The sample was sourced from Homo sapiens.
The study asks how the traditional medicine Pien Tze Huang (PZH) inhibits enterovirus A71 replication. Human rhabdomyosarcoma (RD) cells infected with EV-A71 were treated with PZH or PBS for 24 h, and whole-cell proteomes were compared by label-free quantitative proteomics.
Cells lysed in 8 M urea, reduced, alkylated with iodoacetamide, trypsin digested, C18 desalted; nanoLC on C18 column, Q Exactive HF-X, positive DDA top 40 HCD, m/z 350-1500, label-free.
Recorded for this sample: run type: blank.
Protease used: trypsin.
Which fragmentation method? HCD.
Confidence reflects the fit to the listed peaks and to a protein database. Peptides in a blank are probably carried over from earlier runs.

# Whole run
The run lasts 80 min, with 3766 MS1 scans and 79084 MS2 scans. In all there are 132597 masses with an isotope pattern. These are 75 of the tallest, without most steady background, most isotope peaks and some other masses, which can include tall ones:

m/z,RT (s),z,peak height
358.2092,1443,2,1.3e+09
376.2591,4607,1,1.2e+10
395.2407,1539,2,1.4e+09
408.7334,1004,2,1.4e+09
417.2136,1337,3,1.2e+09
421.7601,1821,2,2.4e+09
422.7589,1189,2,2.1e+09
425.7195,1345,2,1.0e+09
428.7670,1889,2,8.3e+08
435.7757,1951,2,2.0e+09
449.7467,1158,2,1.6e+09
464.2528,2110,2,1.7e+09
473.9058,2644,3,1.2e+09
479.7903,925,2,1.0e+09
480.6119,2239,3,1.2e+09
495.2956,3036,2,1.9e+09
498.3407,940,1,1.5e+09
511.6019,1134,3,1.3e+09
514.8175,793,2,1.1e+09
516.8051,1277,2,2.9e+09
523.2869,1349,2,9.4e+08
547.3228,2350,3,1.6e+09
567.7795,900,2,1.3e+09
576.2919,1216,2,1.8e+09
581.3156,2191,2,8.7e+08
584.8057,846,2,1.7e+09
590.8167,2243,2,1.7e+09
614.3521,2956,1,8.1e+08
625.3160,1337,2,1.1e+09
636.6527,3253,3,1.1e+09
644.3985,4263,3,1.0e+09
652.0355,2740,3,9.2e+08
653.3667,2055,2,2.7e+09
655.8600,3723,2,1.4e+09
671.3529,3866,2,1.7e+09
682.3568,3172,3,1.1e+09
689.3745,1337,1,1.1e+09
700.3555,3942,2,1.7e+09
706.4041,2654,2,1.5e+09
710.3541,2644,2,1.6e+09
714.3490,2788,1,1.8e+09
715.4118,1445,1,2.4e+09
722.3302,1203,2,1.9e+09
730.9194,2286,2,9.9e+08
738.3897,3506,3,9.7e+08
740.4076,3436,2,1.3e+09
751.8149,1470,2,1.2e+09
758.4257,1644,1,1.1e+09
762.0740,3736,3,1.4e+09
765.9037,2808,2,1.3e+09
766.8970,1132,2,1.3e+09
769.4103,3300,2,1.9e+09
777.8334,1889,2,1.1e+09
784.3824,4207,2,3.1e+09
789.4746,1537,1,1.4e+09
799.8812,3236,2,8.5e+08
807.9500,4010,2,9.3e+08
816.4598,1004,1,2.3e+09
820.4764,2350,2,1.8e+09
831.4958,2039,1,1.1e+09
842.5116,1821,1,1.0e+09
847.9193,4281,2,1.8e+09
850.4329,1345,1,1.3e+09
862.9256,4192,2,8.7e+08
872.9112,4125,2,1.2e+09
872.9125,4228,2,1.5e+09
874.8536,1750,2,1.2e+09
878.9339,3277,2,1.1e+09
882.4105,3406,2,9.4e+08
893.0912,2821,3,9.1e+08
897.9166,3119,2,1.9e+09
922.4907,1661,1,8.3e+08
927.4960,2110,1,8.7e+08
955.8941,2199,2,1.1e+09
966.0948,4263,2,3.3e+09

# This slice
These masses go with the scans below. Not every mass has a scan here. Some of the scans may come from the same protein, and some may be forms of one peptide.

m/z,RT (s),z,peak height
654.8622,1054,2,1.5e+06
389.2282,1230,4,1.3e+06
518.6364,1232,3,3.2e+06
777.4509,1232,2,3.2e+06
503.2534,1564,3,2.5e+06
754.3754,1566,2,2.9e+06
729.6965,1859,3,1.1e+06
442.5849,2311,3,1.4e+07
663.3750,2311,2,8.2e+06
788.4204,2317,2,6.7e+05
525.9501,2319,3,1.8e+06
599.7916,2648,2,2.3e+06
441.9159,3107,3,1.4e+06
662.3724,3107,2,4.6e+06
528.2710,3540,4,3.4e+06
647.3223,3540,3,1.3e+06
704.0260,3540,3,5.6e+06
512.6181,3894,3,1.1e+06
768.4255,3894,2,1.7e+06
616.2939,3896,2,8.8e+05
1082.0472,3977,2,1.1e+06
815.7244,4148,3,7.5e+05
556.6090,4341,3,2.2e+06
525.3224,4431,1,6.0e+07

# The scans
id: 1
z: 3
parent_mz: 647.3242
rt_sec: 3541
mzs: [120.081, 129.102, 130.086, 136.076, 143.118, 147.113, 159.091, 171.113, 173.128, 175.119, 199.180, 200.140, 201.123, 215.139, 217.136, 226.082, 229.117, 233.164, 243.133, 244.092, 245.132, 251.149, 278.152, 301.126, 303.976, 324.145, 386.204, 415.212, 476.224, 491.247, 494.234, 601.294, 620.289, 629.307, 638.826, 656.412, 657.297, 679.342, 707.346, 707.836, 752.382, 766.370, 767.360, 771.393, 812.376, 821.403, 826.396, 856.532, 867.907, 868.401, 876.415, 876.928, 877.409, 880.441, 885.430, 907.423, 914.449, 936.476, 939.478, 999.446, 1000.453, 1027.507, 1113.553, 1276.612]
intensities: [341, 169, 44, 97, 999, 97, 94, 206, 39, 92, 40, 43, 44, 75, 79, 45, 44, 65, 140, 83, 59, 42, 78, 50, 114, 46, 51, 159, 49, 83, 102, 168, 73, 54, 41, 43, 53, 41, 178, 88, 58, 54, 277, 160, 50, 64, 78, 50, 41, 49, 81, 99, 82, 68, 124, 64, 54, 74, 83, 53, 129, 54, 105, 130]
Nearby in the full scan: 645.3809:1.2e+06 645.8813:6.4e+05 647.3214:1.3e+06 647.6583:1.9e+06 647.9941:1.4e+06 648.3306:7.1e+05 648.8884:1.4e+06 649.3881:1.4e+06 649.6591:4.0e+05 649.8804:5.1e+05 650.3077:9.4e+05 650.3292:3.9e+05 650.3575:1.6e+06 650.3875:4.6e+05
Proposed sequence: GIENIHYLNDGLWHMK
How sure: confident
Protein: Malignant T-cell-amplified sequence 1 (MCTS1, Q9ULC4) (or a close relative)
Peak annotations:
| m/z | ion |
|---|---|
| 129.102 | y1-H2O |
| 130.086 | y1-NH3 |
| 136.076 | imm(Y) |
| 143.118 | a2 |
| 147.113 | y1 |
| 159.091 | imm(W) |
| 171.113 | b2 |
| 215.139 | int. IE-CO |
| 226.082 | int. EN-H2O |
| 243.133 | int. IE |
| 244.092 | int. EN |
| 251.149 | int. IH |
| 278.152 | y2 |
| 324.145 | int. WH |
| 386.204 | y6²⁺ |
| 415.212 | y3 |
| 494.234 | int. ENIH |
| 601.294 | y4 |
| 707.346 | y11²⁺ |
| 771.393 | y6 |
| 812.376 | y13-NH3²⁺ |
| 868.401 | y7-H2O |
| 876.415 | y14-H2O²⁺ |
| 876.928 | y14-NH3²⁺ |
| 885.430 | y14²⁺ |
| 1000.453 | y8 |
| 1113.553 | y9 |
| 1276.612 | y10 |

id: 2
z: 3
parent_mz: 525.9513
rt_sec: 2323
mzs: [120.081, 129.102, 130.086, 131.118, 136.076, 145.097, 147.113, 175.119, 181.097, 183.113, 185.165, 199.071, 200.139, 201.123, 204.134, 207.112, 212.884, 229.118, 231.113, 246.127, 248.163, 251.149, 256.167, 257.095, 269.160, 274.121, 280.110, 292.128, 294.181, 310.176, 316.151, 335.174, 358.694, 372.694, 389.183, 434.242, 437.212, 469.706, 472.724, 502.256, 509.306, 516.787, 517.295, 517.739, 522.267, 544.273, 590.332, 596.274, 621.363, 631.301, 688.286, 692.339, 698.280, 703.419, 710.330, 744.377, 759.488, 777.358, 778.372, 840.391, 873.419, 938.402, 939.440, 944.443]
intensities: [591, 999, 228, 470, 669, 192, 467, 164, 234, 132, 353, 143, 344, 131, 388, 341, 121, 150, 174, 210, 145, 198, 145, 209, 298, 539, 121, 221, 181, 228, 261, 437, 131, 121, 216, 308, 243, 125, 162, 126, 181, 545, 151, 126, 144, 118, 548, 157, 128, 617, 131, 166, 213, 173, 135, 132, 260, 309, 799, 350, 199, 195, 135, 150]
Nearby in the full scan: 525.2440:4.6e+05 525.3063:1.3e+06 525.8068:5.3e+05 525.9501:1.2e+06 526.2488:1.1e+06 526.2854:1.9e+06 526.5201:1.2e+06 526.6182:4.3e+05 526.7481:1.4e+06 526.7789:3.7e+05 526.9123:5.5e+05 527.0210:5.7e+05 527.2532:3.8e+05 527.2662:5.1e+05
Proposed sequence: NLHHELELGVVMGK
How sure: confident
Protein: Oxaloacetate tautomerase FAHD1, mitochondrial (FAHD1, Q6P587)
Peak annotations:
| m/z | ion |
|---|---|
| 129.102 | y1-H2O |
| 130.086 | y1-NH3 |
| 147.113 | y1 |
| 200.139 | a2 |
| 204.134 | y2 |
| 256.167 | int. GVV |
| 316.151 | b5²⁺ |
| 335.174 | y3 |
| 372.694 | b6²⁺ |
| 434.242 | y4 |
| 437.212 | b7²⁺ |
| 502.256 | b4 |
| 522.267 | b9²⁺ |
| 590.332 | y6 |
| 703.419 | y7 |
| 744.377 | b6 |
| 873.419 | b7 |
Likely co-fragmented peptide: LC(+57.02)FSTSSHL (2+), giving y2 269.160, b2 274.121, y5 544.273, y6 631.301, y7 778.372, y8 938.402

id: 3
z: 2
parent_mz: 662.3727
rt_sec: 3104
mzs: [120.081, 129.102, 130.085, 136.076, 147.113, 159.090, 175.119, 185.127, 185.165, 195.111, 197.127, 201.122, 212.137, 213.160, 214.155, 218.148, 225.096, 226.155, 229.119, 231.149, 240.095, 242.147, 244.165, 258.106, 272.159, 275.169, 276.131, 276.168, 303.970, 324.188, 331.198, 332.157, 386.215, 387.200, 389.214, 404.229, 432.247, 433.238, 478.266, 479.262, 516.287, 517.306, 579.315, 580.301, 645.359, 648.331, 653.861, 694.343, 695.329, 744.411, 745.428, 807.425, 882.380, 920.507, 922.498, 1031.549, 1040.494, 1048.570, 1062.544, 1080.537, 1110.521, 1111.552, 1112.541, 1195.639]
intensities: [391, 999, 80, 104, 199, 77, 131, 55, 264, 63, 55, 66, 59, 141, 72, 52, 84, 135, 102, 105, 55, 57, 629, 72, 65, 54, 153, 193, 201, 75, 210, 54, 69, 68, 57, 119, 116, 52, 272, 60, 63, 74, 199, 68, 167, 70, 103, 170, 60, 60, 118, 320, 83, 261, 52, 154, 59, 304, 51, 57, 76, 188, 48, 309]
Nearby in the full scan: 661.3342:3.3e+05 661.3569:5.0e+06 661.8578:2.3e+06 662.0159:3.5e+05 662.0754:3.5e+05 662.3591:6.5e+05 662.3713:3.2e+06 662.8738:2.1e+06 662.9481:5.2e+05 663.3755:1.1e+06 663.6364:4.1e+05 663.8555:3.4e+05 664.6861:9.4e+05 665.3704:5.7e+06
Proposed sequence: KFQILDFTSPK
How sure: confident
Protein: Large ribosomal subunit protein uL1m (MRPL1, Q9BYD6)
Peak annotations:
| m/z | ion |
|---|---|
| 120.081 | imm(F) |
| 129.102 | y1-H2O |
| 130.085 | y1-NH3 |
| 147.113 | y1 |
| 201.122 | int. LD-CO |
| 226.155 | y2-H2O |
| 229.119 | int. LD |
| 244.165 | y2 |
| 276.168 | b2 |
| 331.198 | y3 |
| 386.215 | b3-H2O |
| 387.200 | b3-NH3 |
| 404.229 | b3 |
| 432.247 | y4 |
| 579.315 | y5 |
| 653.861 | precursor-NH3²⁺ |
| 694.343 | y6 |
| 745.428 | b6 |
| 807.425 | y7 |
| 920.507 | y8 |
| 1031.549 | y9-NH3 |
| 1048.570 | y9 |
| 1195.639 | y10 |

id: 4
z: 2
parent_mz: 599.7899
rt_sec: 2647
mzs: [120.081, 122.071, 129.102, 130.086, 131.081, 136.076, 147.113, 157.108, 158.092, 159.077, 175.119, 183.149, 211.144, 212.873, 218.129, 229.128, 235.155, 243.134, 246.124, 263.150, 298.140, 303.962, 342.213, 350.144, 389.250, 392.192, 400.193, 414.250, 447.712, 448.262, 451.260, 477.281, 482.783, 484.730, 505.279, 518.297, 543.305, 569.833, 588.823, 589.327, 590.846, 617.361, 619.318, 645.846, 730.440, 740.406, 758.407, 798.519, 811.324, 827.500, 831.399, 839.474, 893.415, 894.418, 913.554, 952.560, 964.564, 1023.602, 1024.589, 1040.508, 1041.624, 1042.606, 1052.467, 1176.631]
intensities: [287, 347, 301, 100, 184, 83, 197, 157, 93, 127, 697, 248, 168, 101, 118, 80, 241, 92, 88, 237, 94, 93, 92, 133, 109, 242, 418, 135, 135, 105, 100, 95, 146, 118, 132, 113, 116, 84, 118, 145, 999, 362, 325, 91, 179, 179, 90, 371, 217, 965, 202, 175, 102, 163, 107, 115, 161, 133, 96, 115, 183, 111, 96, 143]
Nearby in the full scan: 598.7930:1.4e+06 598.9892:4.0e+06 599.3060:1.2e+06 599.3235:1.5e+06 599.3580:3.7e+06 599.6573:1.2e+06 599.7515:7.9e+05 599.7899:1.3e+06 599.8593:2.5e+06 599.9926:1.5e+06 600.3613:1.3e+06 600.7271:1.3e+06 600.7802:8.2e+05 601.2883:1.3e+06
Proposed sequence: no confident match

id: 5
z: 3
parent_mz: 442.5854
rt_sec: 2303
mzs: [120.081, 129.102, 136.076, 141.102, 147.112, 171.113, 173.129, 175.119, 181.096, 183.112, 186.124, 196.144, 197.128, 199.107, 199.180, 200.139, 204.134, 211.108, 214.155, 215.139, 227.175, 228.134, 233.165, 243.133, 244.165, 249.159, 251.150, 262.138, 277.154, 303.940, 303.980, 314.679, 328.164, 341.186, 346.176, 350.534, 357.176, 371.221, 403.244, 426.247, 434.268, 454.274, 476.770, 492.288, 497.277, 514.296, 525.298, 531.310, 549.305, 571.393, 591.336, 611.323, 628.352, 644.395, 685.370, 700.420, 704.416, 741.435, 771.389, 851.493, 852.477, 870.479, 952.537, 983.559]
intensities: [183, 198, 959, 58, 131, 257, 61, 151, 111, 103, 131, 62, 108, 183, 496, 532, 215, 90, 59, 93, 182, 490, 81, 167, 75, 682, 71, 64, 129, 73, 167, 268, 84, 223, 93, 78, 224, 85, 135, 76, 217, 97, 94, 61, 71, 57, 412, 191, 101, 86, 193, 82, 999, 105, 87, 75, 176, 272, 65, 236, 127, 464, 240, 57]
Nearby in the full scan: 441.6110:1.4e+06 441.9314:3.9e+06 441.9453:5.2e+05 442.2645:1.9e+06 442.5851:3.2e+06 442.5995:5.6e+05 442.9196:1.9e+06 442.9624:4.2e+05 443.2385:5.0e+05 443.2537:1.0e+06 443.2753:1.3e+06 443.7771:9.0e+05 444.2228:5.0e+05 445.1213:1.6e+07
Proposed sequence: IYPTFLHLHGK
How sure: confident
Protein: FACT complex subunit SSRP1 (SSRP1, Q08945)
Peak annotations:
| m/z | ion |
|---|---|
| 120.081 | imm(F) |
| 129.102 | y1-H2O |
| 136.076 | imm(Y) |
| 147.112 | y1 |
| 186.124 | y2-H2O |
| 204.134 | y2 |
| 249.159 | a2 |
| 277.154 | b2 |
| 328.164 | int. PTF-H2O |
| 346.176 | int. PTF |
| 350.534 | y9³⁺ |
| 426.247 | y7²⁺ |
| 454.274 | y4 |
| 476.770 | y8²⁺ |
| 525.298 | y9²⁺ |
| 591.336 | y5 |
| 704.416 | y6 |
| 851.493 | y7 |
| 952.537 | y8 |

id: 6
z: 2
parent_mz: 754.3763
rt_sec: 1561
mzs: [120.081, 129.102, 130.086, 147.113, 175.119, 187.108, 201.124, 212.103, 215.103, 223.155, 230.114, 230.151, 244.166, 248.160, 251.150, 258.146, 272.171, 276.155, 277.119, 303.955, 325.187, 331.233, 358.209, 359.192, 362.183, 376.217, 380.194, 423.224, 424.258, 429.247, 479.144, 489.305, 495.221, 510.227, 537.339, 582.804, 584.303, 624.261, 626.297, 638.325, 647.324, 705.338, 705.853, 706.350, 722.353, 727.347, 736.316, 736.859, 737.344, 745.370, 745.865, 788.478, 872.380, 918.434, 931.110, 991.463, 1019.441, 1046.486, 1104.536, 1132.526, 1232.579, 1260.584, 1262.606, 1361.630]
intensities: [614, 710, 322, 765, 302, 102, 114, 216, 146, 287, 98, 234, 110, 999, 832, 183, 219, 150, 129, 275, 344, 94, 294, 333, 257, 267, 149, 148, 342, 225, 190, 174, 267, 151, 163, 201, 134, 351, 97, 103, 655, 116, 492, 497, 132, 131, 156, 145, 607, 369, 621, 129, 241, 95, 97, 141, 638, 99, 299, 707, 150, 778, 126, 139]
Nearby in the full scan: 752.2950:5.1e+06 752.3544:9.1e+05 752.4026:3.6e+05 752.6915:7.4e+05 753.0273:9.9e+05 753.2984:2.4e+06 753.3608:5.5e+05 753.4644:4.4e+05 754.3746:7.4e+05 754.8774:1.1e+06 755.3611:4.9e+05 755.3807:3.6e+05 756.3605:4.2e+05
Proposed sequence: VDEERENFLQTK
How sure: confident
Protein: Large ribosomal subunit protein uL1m (MRPL1, Q9BYD6)
Peak annotations:
| m/z | ion |
|---|---|
| 120.081 | imm(F) |
| 129.102 | y1-H2O |
| 130.086 | y1-NH3 |
| 147.113 | y1 |
| 187.108 | a2 |
| 212.103 | int. QT-H2O |
| 215.103 | b2 |
| 230.114 | int. QT |
| 230.151 | y2-H2O |
| 248.160 | y2 |
| 358.209 | y3-H2O |
| 359.192 | y3-NH3 |
| 376.217 | y3 |
| 489.305 | y4 |
| 510.227 | b8²⁺ |
| 582.804 | y9²⁺ |
| 638.325 | y10-H2O²⁺ |
| 647.324 | y10²⁺ |
| 745.370 | precursor-H2O²⁺ |
| 745.865 | precursor-NH3²⁺ |
| 872.380 | b7 |
| 1019.441 | b8 |
| 1104.536 | a9 |
| 1132.526 | b9 |
| 1260.584 | b10 |
| 1361.630 | b11 |

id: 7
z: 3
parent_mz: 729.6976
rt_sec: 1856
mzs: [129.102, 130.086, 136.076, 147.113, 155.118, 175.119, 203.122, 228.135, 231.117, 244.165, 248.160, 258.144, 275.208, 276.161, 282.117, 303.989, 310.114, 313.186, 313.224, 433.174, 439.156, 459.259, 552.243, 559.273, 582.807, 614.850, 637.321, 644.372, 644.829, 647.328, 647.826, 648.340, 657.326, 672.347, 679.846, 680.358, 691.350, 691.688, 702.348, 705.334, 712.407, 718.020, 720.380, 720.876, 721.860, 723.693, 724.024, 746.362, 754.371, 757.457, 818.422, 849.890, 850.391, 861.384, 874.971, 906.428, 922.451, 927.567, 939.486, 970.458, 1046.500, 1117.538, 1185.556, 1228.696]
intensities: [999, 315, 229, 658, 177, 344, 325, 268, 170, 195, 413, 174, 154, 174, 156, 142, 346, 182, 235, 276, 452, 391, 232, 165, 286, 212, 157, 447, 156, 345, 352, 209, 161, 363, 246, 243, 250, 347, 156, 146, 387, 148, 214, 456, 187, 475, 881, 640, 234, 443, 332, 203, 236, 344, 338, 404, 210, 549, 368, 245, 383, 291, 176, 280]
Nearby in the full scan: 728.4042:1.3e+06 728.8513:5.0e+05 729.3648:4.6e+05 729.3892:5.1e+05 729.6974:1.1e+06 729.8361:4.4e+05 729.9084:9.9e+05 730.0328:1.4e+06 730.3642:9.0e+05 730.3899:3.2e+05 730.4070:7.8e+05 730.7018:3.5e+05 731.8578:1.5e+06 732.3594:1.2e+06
Compared with scan 6, this peptide measures about 679.33 Da heavier. The peaks in common include that scan's y1, y2, y9²⁺ and y10²⁺. Shifted by that mass, divided by the ion's charge: that scan's b8²⁺ to 849.890 (b14²⁺ here).
Proposed sequence: N(+0.98)GHEIKVDEERENFLQTK
How sure: fairly confident
Protein: Large ribosomal subunit protein uL1m (MRPL1, Q9BYD6)
Peak annotations:
| m/z | ion |
|---|---|
| 129.102 | y1-H2O |
| 130.086 | y1-NH3 |
| 147.113 | y1 |
| 248.160 | y2 |
| 282.117 | a3 |
| 310.114 | b3 |
| 439.156 | b4 |
| 552.243 | b5 |
| 582.807 | y9²⁺ |
| 647.328 | y10²⁺ |
| 647.826 | y10²⁺ isotope |
| 672.347 | y16³⁺ |
| 691.350 | y17³⁺ |
| 691.688 | y17³⁺ isotope |
| 723.693 | precursor-H2O³⁺ |
| 724.024 | precursor-NH3³⁺ |
| 754.371 | y12²⁺ |
| 818.422 | y13²⁺ |
| 849.890 | b14²⁺ |
| 850.391 | b14²⁺ isotope |
| 874.971 | y14²⁺ |
| 906.428 | b15²⁺ |
| 939.486 | y15²⁺ |
| 970.458 | b16²⁺ |

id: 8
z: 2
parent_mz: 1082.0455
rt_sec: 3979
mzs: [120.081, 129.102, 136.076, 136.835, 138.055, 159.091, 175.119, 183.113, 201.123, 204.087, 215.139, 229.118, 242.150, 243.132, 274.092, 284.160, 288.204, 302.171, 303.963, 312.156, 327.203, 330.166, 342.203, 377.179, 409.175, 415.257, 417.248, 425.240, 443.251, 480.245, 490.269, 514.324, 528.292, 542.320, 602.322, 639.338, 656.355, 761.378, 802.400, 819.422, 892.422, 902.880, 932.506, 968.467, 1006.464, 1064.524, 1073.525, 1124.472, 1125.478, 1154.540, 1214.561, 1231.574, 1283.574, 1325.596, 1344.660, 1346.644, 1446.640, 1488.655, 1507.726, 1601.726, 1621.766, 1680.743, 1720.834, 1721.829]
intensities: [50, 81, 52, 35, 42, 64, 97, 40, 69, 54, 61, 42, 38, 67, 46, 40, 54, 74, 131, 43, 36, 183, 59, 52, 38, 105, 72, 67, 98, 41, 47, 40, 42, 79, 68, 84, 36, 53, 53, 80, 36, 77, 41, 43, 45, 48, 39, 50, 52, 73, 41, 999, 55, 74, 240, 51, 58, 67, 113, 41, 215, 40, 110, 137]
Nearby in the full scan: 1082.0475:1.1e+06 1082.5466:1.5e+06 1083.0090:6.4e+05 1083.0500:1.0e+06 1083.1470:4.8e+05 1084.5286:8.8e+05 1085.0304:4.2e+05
Proposed sequence: TN(+0.98)LIVNYLPQNMTQDELR
How sure: fairly confident
Protein: ELAV-like protein 1 (ELAVL1, Q15717)
Peak annotations:
| m/z | ion |
|---|---|
| 136.076 | imm(Y) |
| 175.119 | y1 |
| 201.123 | int. N(+0.98)L-CO |
| 215.139 | int. EL-CO |
| 229.118 | int. N(+0.98)L |
| 243.132 | int. EL |
| 288.204 | y2 |
| 302.171 | a3 |
| 312.156 | b3-H2O |
| 327.203 | int. IVN |
| 330.166 | b3 |
| 342.203 | int. N(+0.98)LI |
| 415.257 | a4 |
| 417.248 | y3 |
| 425.240 | b4-H2O |
| 443.251 | b4 |
| 490.269 | int. IVNY |
| 514.324 | a5 |
| 542.320 | b5 |
| 639.338 | b6-NH3 |
| 656.355 | b6 |
| 761.378 | y6 |
| 802.400 | b7-NH3 |
| 819.422 | b7 |
| 892.422 | y7 |
| 932.506 | b8 |
| 1006.464 | y8 |
| 1073.525 | precursor-NH3²⁺ |
| 1214.561 | y10-NH3 |
| 1231.574 | y10 |
| 1344.660 | y11 |
| 1507.726 | y12 |
| 1621.766 | y13 |
| 1720.834 | y14 |
| 1721.829 | y14 isotope |

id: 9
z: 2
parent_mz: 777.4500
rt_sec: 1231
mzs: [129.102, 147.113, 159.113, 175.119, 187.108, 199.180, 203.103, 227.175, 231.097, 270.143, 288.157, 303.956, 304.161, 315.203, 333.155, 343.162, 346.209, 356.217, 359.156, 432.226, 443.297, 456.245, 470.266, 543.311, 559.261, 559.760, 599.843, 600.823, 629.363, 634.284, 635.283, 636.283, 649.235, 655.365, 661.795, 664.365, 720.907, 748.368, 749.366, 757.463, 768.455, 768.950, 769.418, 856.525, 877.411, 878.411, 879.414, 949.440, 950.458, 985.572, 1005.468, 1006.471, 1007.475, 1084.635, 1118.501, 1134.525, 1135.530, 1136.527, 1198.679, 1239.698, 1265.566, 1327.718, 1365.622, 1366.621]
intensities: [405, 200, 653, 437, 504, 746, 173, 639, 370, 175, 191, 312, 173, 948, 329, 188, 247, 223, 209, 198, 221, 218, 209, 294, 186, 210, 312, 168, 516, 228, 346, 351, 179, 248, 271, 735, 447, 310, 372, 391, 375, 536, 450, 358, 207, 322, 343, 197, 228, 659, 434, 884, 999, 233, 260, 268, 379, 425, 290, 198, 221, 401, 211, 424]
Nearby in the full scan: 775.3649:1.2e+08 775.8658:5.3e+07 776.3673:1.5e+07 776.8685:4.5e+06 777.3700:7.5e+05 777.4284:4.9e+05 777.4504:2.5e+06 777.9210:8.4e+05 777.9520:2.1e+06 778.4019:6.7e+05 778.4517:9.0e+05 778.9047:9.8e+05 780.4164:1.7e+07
Proposed sequence: ILENVEVKGEKPAK
How sure: confident
Protein: Peptidyl-prolyl cis-trans isomerase D (PPID, Q08752)
Peak annotations:
| m/z | ion |
|---|---|
| 129.102 | y1-H2O |
| 147.113 | y1 |
| 199.180 | a2 |
| 227.175 | b2 |
| 315.203 | y3 |
| 343.162 | int. ENV |
| 356.217 | b3 |
| 443.297 | y4 |
| 456.245 | int. LENV |
| 599.843 | y11²⁺ |
| 629.363 | y6 |
| 655.365 | y12-H2O²⁺ |
| 664.365 | y12²⁺ |
| 720.907 | y13²⁺ |
| 757.463 | y7 |
| 856.525 | y8 |
| 985.572 | y9 |
| 1084.635 | y10 |
| 1198.679 | y11 |
| 1239.698 | b11 |
| 1327.718 | y12 |

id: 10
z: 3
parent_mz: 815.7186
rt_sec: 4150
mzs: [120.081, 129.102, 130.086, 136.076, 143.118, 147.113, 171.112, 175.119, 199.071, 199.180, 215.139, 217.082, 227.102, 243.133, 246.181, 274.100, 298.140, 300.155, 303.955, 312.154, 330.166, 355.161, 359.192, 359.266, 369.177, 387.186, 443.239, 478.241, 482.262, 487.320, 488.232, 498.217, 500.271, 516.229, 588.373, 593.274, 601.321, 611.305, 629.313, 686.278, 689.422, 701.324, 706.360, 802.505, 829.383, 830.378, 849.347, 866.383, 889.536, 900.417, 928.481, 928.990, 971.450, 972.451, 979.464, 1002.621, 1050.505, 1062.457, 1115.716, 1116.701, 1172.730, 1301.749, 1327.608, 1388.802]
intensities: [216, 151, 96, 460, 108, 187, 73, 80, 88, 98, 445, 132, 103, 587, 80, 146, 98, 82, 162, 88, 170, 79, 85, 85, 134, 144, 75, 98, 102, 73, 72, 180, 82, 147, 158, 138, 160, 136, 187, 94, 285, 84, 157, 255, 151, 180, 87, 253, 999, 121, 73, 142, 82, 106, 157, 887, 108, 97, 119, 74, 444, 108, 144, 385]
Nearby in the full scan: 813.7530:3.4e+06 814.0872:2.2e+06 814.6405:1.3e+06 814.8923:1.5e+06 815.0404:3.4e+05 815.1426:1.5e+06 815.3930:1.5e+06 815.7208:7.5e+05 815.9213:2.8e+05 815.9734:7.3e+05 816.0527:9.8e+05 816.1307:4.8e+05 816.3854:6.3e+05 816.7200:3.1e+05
Proposed sequence: AVPEAAAMDYVGGYALC(+57.02)LDMTAR
How sure: fairly confident
Protein: Oxaloacetate tautomerase FAHD1, mitochondrial (FAHD1, Q6P587)
Peak annotations:
| m/z | ion |
|---|---|
| 136.076 | imm(Y) |
| 143.118 | a2 |
| 171.112 | b2 |
| 175.119 | y1 |
| 478.241 | y4 |
| 593.274 | y5 |
| 706.360 | y6 |
| 849.347 | y7-NH3 |
| 866.383 | y7 |
| 979.464 | y8 |
| 1050.505 | y9 |
| 1327.608 | y12 |

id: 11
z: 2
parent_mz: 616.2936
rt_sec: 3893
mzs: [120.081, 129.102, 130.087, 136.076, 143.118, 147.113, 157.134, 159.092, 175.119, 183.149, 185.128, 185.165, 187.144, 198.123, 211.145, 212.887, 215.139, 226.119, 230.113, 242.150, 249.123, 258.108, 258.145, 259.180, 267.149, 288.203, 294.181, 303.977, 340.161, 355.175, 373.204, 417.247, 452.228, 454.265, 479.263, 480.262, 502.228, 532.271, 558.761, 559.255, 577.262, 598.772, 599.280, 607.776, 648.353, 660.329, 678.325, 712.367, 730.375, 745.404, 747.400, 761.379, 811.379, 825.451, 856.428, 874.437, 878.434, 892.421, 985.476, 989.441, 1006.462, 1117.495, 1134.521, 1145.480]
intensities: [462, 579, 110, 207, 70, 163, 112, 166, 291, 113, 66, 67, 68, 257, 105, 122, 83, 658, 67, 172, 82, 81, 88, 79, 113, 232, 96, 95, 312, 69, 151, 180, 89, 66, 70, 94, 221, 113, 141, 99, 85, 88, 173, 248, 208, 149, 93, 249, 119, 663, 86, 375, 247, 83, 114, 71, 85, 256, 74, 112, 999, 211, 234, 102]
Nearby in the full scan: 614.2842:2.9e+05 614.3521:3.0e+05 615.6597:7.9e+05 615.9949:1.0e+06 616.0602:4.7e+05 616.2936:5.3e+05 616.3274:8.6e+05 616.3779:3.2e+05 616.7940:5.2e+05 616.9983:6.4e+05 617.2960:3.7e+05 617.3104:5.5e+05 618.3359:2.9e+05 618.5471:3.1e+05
Against scan 8, this peptide measures about 931.50 Da lighter. Recurring here: that scan's y1, y2, y3, y6, y7 and y8.
Proposed sequence: PQNMTQDELR
How sure: confident
Protein: ELAV-like protein 1 (ELAVL1, Q15717)
Peak annotations:
| m/z | ion |
|---|---|
| 175.119 | y1 |
| 198.123 | a2 |
| 226.119 | b2 |
| 230.113 | int. TQ |
| 288.203 | y2 |
| 340.161 | b3 |
| 417.247 | y3 |
| 532.271 | y4 |
| 558.761 | y9-H2O²⁺ |
| 559.255 | y9-NH3²⁺ |
| 607.776 | precursor-NH3²⁺ |
| 660.329 | y5 |
| 761.379 | y6 |
| 892.421 | y7 |
| 989.441 | y8-NH3 |
| 1006.462 | y8 |
| 1117.495 | y9-NH3 |
| 1134.521 | y9 |

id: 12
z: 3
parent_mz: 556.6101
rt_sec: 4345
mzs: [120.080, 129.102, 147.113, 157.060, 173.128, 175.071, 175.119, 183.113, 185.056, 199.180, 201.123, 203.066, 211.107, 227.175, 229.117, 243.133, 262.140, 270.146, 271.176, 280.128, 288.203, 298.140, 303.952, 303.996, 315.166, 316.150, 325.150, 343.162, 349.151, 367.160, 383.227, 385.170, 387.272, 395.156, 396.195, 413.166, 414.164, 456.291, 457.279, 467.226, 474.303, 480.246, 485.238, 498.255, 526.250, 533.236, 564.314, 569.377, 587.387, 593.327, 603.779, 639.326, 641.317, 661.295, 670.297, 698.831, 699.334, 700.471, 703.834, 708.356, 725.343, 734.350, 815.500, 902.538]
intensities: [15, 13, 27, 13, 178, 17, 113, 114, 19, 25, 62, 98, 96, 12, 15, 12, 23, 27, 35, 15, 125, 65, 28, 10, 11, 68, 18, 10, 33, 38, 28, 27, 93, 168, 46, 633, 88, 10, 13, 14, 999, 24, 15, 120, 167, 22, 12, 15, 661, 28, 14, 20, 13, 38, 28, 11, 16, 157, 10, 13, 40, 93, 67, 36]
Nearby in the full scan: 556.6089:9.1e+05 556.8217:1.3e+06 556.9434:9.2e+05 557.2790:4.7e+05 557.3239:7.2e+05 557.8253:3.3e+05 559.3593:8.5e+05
Proposed sequence: not identified

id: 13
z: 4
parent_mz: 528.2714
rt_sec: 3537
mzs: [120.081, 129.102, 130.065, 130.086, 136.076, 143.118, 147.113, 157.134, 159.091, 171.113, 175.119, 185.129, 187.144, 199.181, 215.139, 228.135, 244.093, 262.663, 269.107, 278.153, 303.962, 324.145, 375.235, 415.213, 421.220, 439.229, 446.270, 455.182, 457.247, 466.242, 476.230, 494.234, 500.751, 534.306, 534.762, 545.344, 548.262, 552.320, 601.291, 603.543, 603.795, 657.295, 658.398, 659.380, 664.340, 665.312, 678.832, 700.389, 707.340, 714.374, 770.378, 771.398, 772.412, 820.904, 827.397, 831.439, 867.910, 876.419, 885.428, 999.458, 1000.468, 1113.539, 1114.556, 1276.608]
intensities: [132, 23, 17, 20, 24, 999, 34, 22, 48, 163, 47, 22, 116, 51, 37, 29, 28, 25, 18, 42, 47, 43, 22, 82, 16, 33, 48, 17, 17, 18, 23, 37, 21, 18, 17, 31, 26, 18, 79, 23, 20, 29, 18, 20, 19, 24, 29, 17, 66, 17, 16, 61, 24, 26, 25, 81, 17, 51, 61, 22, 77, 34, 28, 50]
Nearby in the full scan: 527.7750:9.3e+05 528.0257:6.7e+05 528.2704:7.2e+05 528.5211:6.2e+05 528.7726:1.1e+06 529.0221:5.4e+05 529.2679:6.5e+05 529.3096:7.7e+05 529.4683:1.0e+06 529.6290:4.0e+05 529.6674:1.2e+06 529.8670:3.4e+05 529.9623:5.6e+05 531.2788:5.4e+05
Compared with scan 1, this peptide measures about 170.11 Da heavier. The two peak together, so the shorter may have broken off the longer in the ion source. Shared peaks include that scan's y2, y3, y4, y6, y8, y10, y11²⁺ and y14²⁺.
Proposed sequence: GIGIENIHYLNDGLWHMK
How sure: confident
Protein: Malignant T-cell-amplified sequence 1 (MCTS1, Q9ULC4) (or a close relative)
Peak annotations:
| m/z | ion |
|---|---|
| 129.102 | y1-H2O |
| 130.086 | y1-NH3 |
| 136.076 | imm(Y) |
| 143.118 | a2 |
| 147.113 | y1 |
| 159.091 | imm(W) |
| 171.113 | b2 |
| 228.135 | b3 |
| 244.093 | int. EN |
| 269.107 | int. HM |
| 278.153 | y2 |
| 324.145 | int. WH |
| 415.213 | y3 |
| 455.182 | int. WHM |
| 494.234 | int. ENIH |
| 601.291 | y4 |
| 707.340 | y11²⁺ |
| 714.374 | y5 |
| 771.398 | y6 |
| 820.904 | y13²⁺ |
| 876.419 | y14-H2O²⁺ |
| 885.428 | y14²⁺ |
| 1000.468 | y8 |
| 1276.608 | y10 |

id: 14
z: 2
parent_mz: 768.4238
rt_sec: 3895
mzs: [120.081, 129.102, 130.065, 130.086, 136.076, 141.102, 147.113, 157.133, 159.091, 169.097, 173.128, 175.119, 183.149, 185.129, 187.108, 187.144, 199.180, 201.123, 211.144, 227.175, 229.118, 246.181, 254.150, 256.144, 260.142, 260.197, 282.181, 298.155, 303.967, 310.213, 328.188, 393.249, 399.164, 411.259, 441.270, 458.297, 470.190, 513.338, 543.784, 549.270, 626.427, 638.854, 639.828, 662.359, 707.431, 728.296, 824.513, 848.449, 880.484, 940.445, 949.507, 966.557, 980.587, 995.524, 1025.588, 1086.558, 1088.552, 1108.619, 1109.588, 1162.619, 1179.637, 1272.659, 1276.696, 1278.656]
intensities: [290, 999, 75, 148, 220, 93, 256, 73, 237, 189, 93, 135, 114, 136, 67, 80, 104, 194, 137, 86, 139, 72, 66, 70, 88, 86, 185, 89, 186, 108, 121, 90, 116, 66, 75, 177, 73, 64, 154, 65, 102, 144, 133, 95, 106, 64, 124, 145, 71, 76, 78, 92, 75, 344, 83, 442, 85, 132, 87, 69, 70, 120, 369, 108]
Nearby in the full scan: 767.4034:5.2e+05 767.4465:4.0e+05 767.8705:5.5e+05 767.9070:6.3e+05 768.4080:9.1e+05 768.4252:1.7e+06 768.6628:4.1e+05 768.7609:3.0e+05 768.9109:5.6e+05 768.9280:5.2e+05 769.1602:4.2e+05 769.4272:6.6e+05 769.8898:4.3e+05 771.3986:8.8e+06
Proposed sequence: MKPALFSVLC(+57.02)EIK
How sure: confident
Protein: Pre-B-cell leukemia transcription factor 2 (PBX2, P40425) (or a close relative)
Peak annotations:
| m/z | ion |
|---|---|
| 120.081 | imm(F) |
| 129.102 | y1-H2O |
| 130.086 | y1-NH3 |
| 147.113 | y1 |
| 260.142 | b2 |
| 260.197 | y2 |
| 282.181 | int. PAL |
| 549.270 | y4 |
| 638.854 | y11²⁺ |
| 662.359 | y5 |
| 848.449 | y7 |
| 995.524 | y8 |
| 1108.619 | y9 |
| 1162.619 | y10-NH3 |
| 1179.637 | y10 |
| 1276.696 | y11 |

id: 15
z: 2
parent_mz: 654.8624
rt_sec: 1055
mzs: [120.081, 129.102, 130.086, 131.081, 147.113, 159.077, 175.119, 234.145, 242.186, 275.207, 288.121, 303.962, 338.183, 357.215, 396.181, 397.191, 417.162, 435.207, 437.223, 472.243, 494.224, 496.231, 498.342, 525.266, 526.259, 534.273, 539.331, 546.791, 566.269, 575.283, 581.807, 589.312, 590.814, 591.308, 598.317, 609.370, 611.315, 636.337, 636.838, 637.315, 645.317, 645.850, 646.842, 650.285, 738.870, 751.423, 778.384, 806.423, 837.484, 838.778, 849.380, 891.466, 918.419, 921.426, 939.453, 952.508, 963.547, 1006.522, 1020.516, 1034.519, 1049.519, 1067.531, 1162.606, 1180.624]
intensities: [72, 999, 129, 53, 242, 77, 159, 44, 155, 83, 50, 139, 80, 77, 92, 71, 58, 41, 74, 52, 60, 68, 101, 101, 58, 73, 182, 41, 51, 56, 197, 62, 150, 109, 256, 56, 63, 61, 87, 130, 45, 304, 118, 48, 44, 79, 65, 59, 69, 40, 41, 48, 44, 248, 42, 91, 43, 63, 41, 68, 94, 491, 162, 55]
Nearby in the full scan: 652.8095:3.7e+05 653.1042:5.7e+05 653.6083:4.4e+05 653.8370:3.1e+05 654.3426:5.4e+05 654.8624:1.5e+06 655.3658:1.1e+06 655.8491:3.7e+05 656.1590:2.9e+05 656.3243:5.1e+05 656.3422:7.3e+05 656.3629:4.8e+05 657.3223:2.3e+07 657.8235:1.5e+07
Proposed sequence: LKDDEVAQLKK with a sodium ion in place of a proton (+21.982 Da) (unlocalised)
How sure: fairly confident
Protein: L-lactate dehydrogenase B chain (LDHB, P07195)
Peak annotations:
| m/z | ion |
|---|---|
| 129.102 | y1-H2O |
| 130.086 | y1-NH3 |
| 147.113 | y1 |
| 242.186 | b2 |
| 275.207 | y2 |
| 357.215 | b3 |
| 397.191 | b7²⁺ |
| 472.243 | b4 |
| 498.342 | y4-H2O |
| 525.266 | y9-H2O²⁺ |
| 534.273 | y9²⁺ |
| 581.807 | b10²⁺ |
| 589.312 | y10-H2O²⁺ |
| 598.317 | y10²⁺ |
| 645.850 | precursor-H2O²⁺ |
| 837.484 | y7 |
| 921.426 | b8 |
| 952.508 | y8 |
| 1006.522 | a9 |
| 1034.519 | b9 |
| 1049.519 | y9-H2O |
| 1067.531 | y9 |
| 1162.606 | b10 |

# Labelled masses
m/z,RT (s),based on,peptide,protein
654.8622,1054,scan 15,LKDDEVAQLKK with a sodium ion in place of a proton (+21.982 Da); the site is not settled,LDHB
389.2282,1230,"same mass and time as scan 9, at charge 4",ILENVEVKGEKPAK,PPID
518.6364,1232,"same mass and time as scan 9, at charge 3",ILENVEVKGEKPAK,PPID
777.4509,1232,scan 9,ILENVEVKGEKPAK,PPID
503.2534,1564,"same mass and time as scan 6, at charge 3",VDEERENFLQTK,MRPL1
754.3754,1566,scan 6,VDEERENFLQTK,MRPL1
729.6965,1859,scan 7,N(+0.98)GHEIKVDEERENFLQTK,MRPL1
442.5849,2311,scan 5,IYPTFLHLHGK,SSRP1
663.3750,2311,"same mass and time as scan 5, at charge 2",IYPTFLHLHGK,SSRP1
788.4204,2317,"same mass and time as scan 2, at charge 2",NLHHELELGVVMGK,FAHD1
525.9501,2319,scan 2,NLHHELELGVVMGK,FAHD1
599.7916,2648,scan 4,not assigned,-
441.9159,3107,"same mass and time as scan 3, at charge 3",KFQILDFTSPK,MRPL1
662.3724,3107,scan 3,KFQILDFTSPK,MRPL1
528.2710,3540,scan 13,GIGIENIHYLNDGLWHMK,MCTS1 (or a close relative)
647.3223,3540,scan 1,GIENIHYLNDGLWHMK,MCTS1 (or a close relative)
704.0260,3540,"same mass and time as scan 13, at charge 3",GIGIENIHYLNDGLWHMK,MCTS1 (or a close relative)
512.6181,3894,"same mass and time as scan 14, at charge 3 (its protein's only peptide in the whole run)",MKPALFSVLC(+57.02)EIK,PBX2 (or a close relative) (rests on one peptide)
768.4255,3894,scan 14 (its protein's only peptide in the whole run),MKPALFSVLC(+57.02)EIK,PBX2 (or a close relative) (rests on one peptide)
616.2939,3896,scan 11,PQNMTQDELR,ELAVL1
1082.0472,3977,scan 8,TN(+0.98)LIVNYLPQNMTQDELR,ELAVL1
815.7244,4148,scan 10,AVPEAAAMDYVGGYALC(+57.02)LDMTAR,FAHD1
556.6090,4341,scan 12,not assigned,-
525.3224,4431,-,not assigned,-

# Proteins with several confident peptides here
- Scans 1 and 13: 2 peptides of Malignant T-cell-amplified sequence 1 (MCTS1, Q9ULC4). These scans cover residues 161-178 of its 181 residues. Each could also come from a close relative.
- Scans 2 and 10: 2 peptides of Oxaloacetate tautomerase FAHD1, mitochondrial (FAHD1, Q6P587). These scans cover residues 64-77 and 81-103 of its 221 residues.
- Scans 3, 6 and 7: 3 peptides of Large ribosomal subunit protein uL1m (MRPL1, Q9BYD6). These scans cover residues 108-118 and 239-256 of its 325 residues.
- Scans 8 and 11: 2 peptides of ELAV-like protein 1 (ELAVL1, Q15717). These scans cover residues 20-37 of its 326 residues.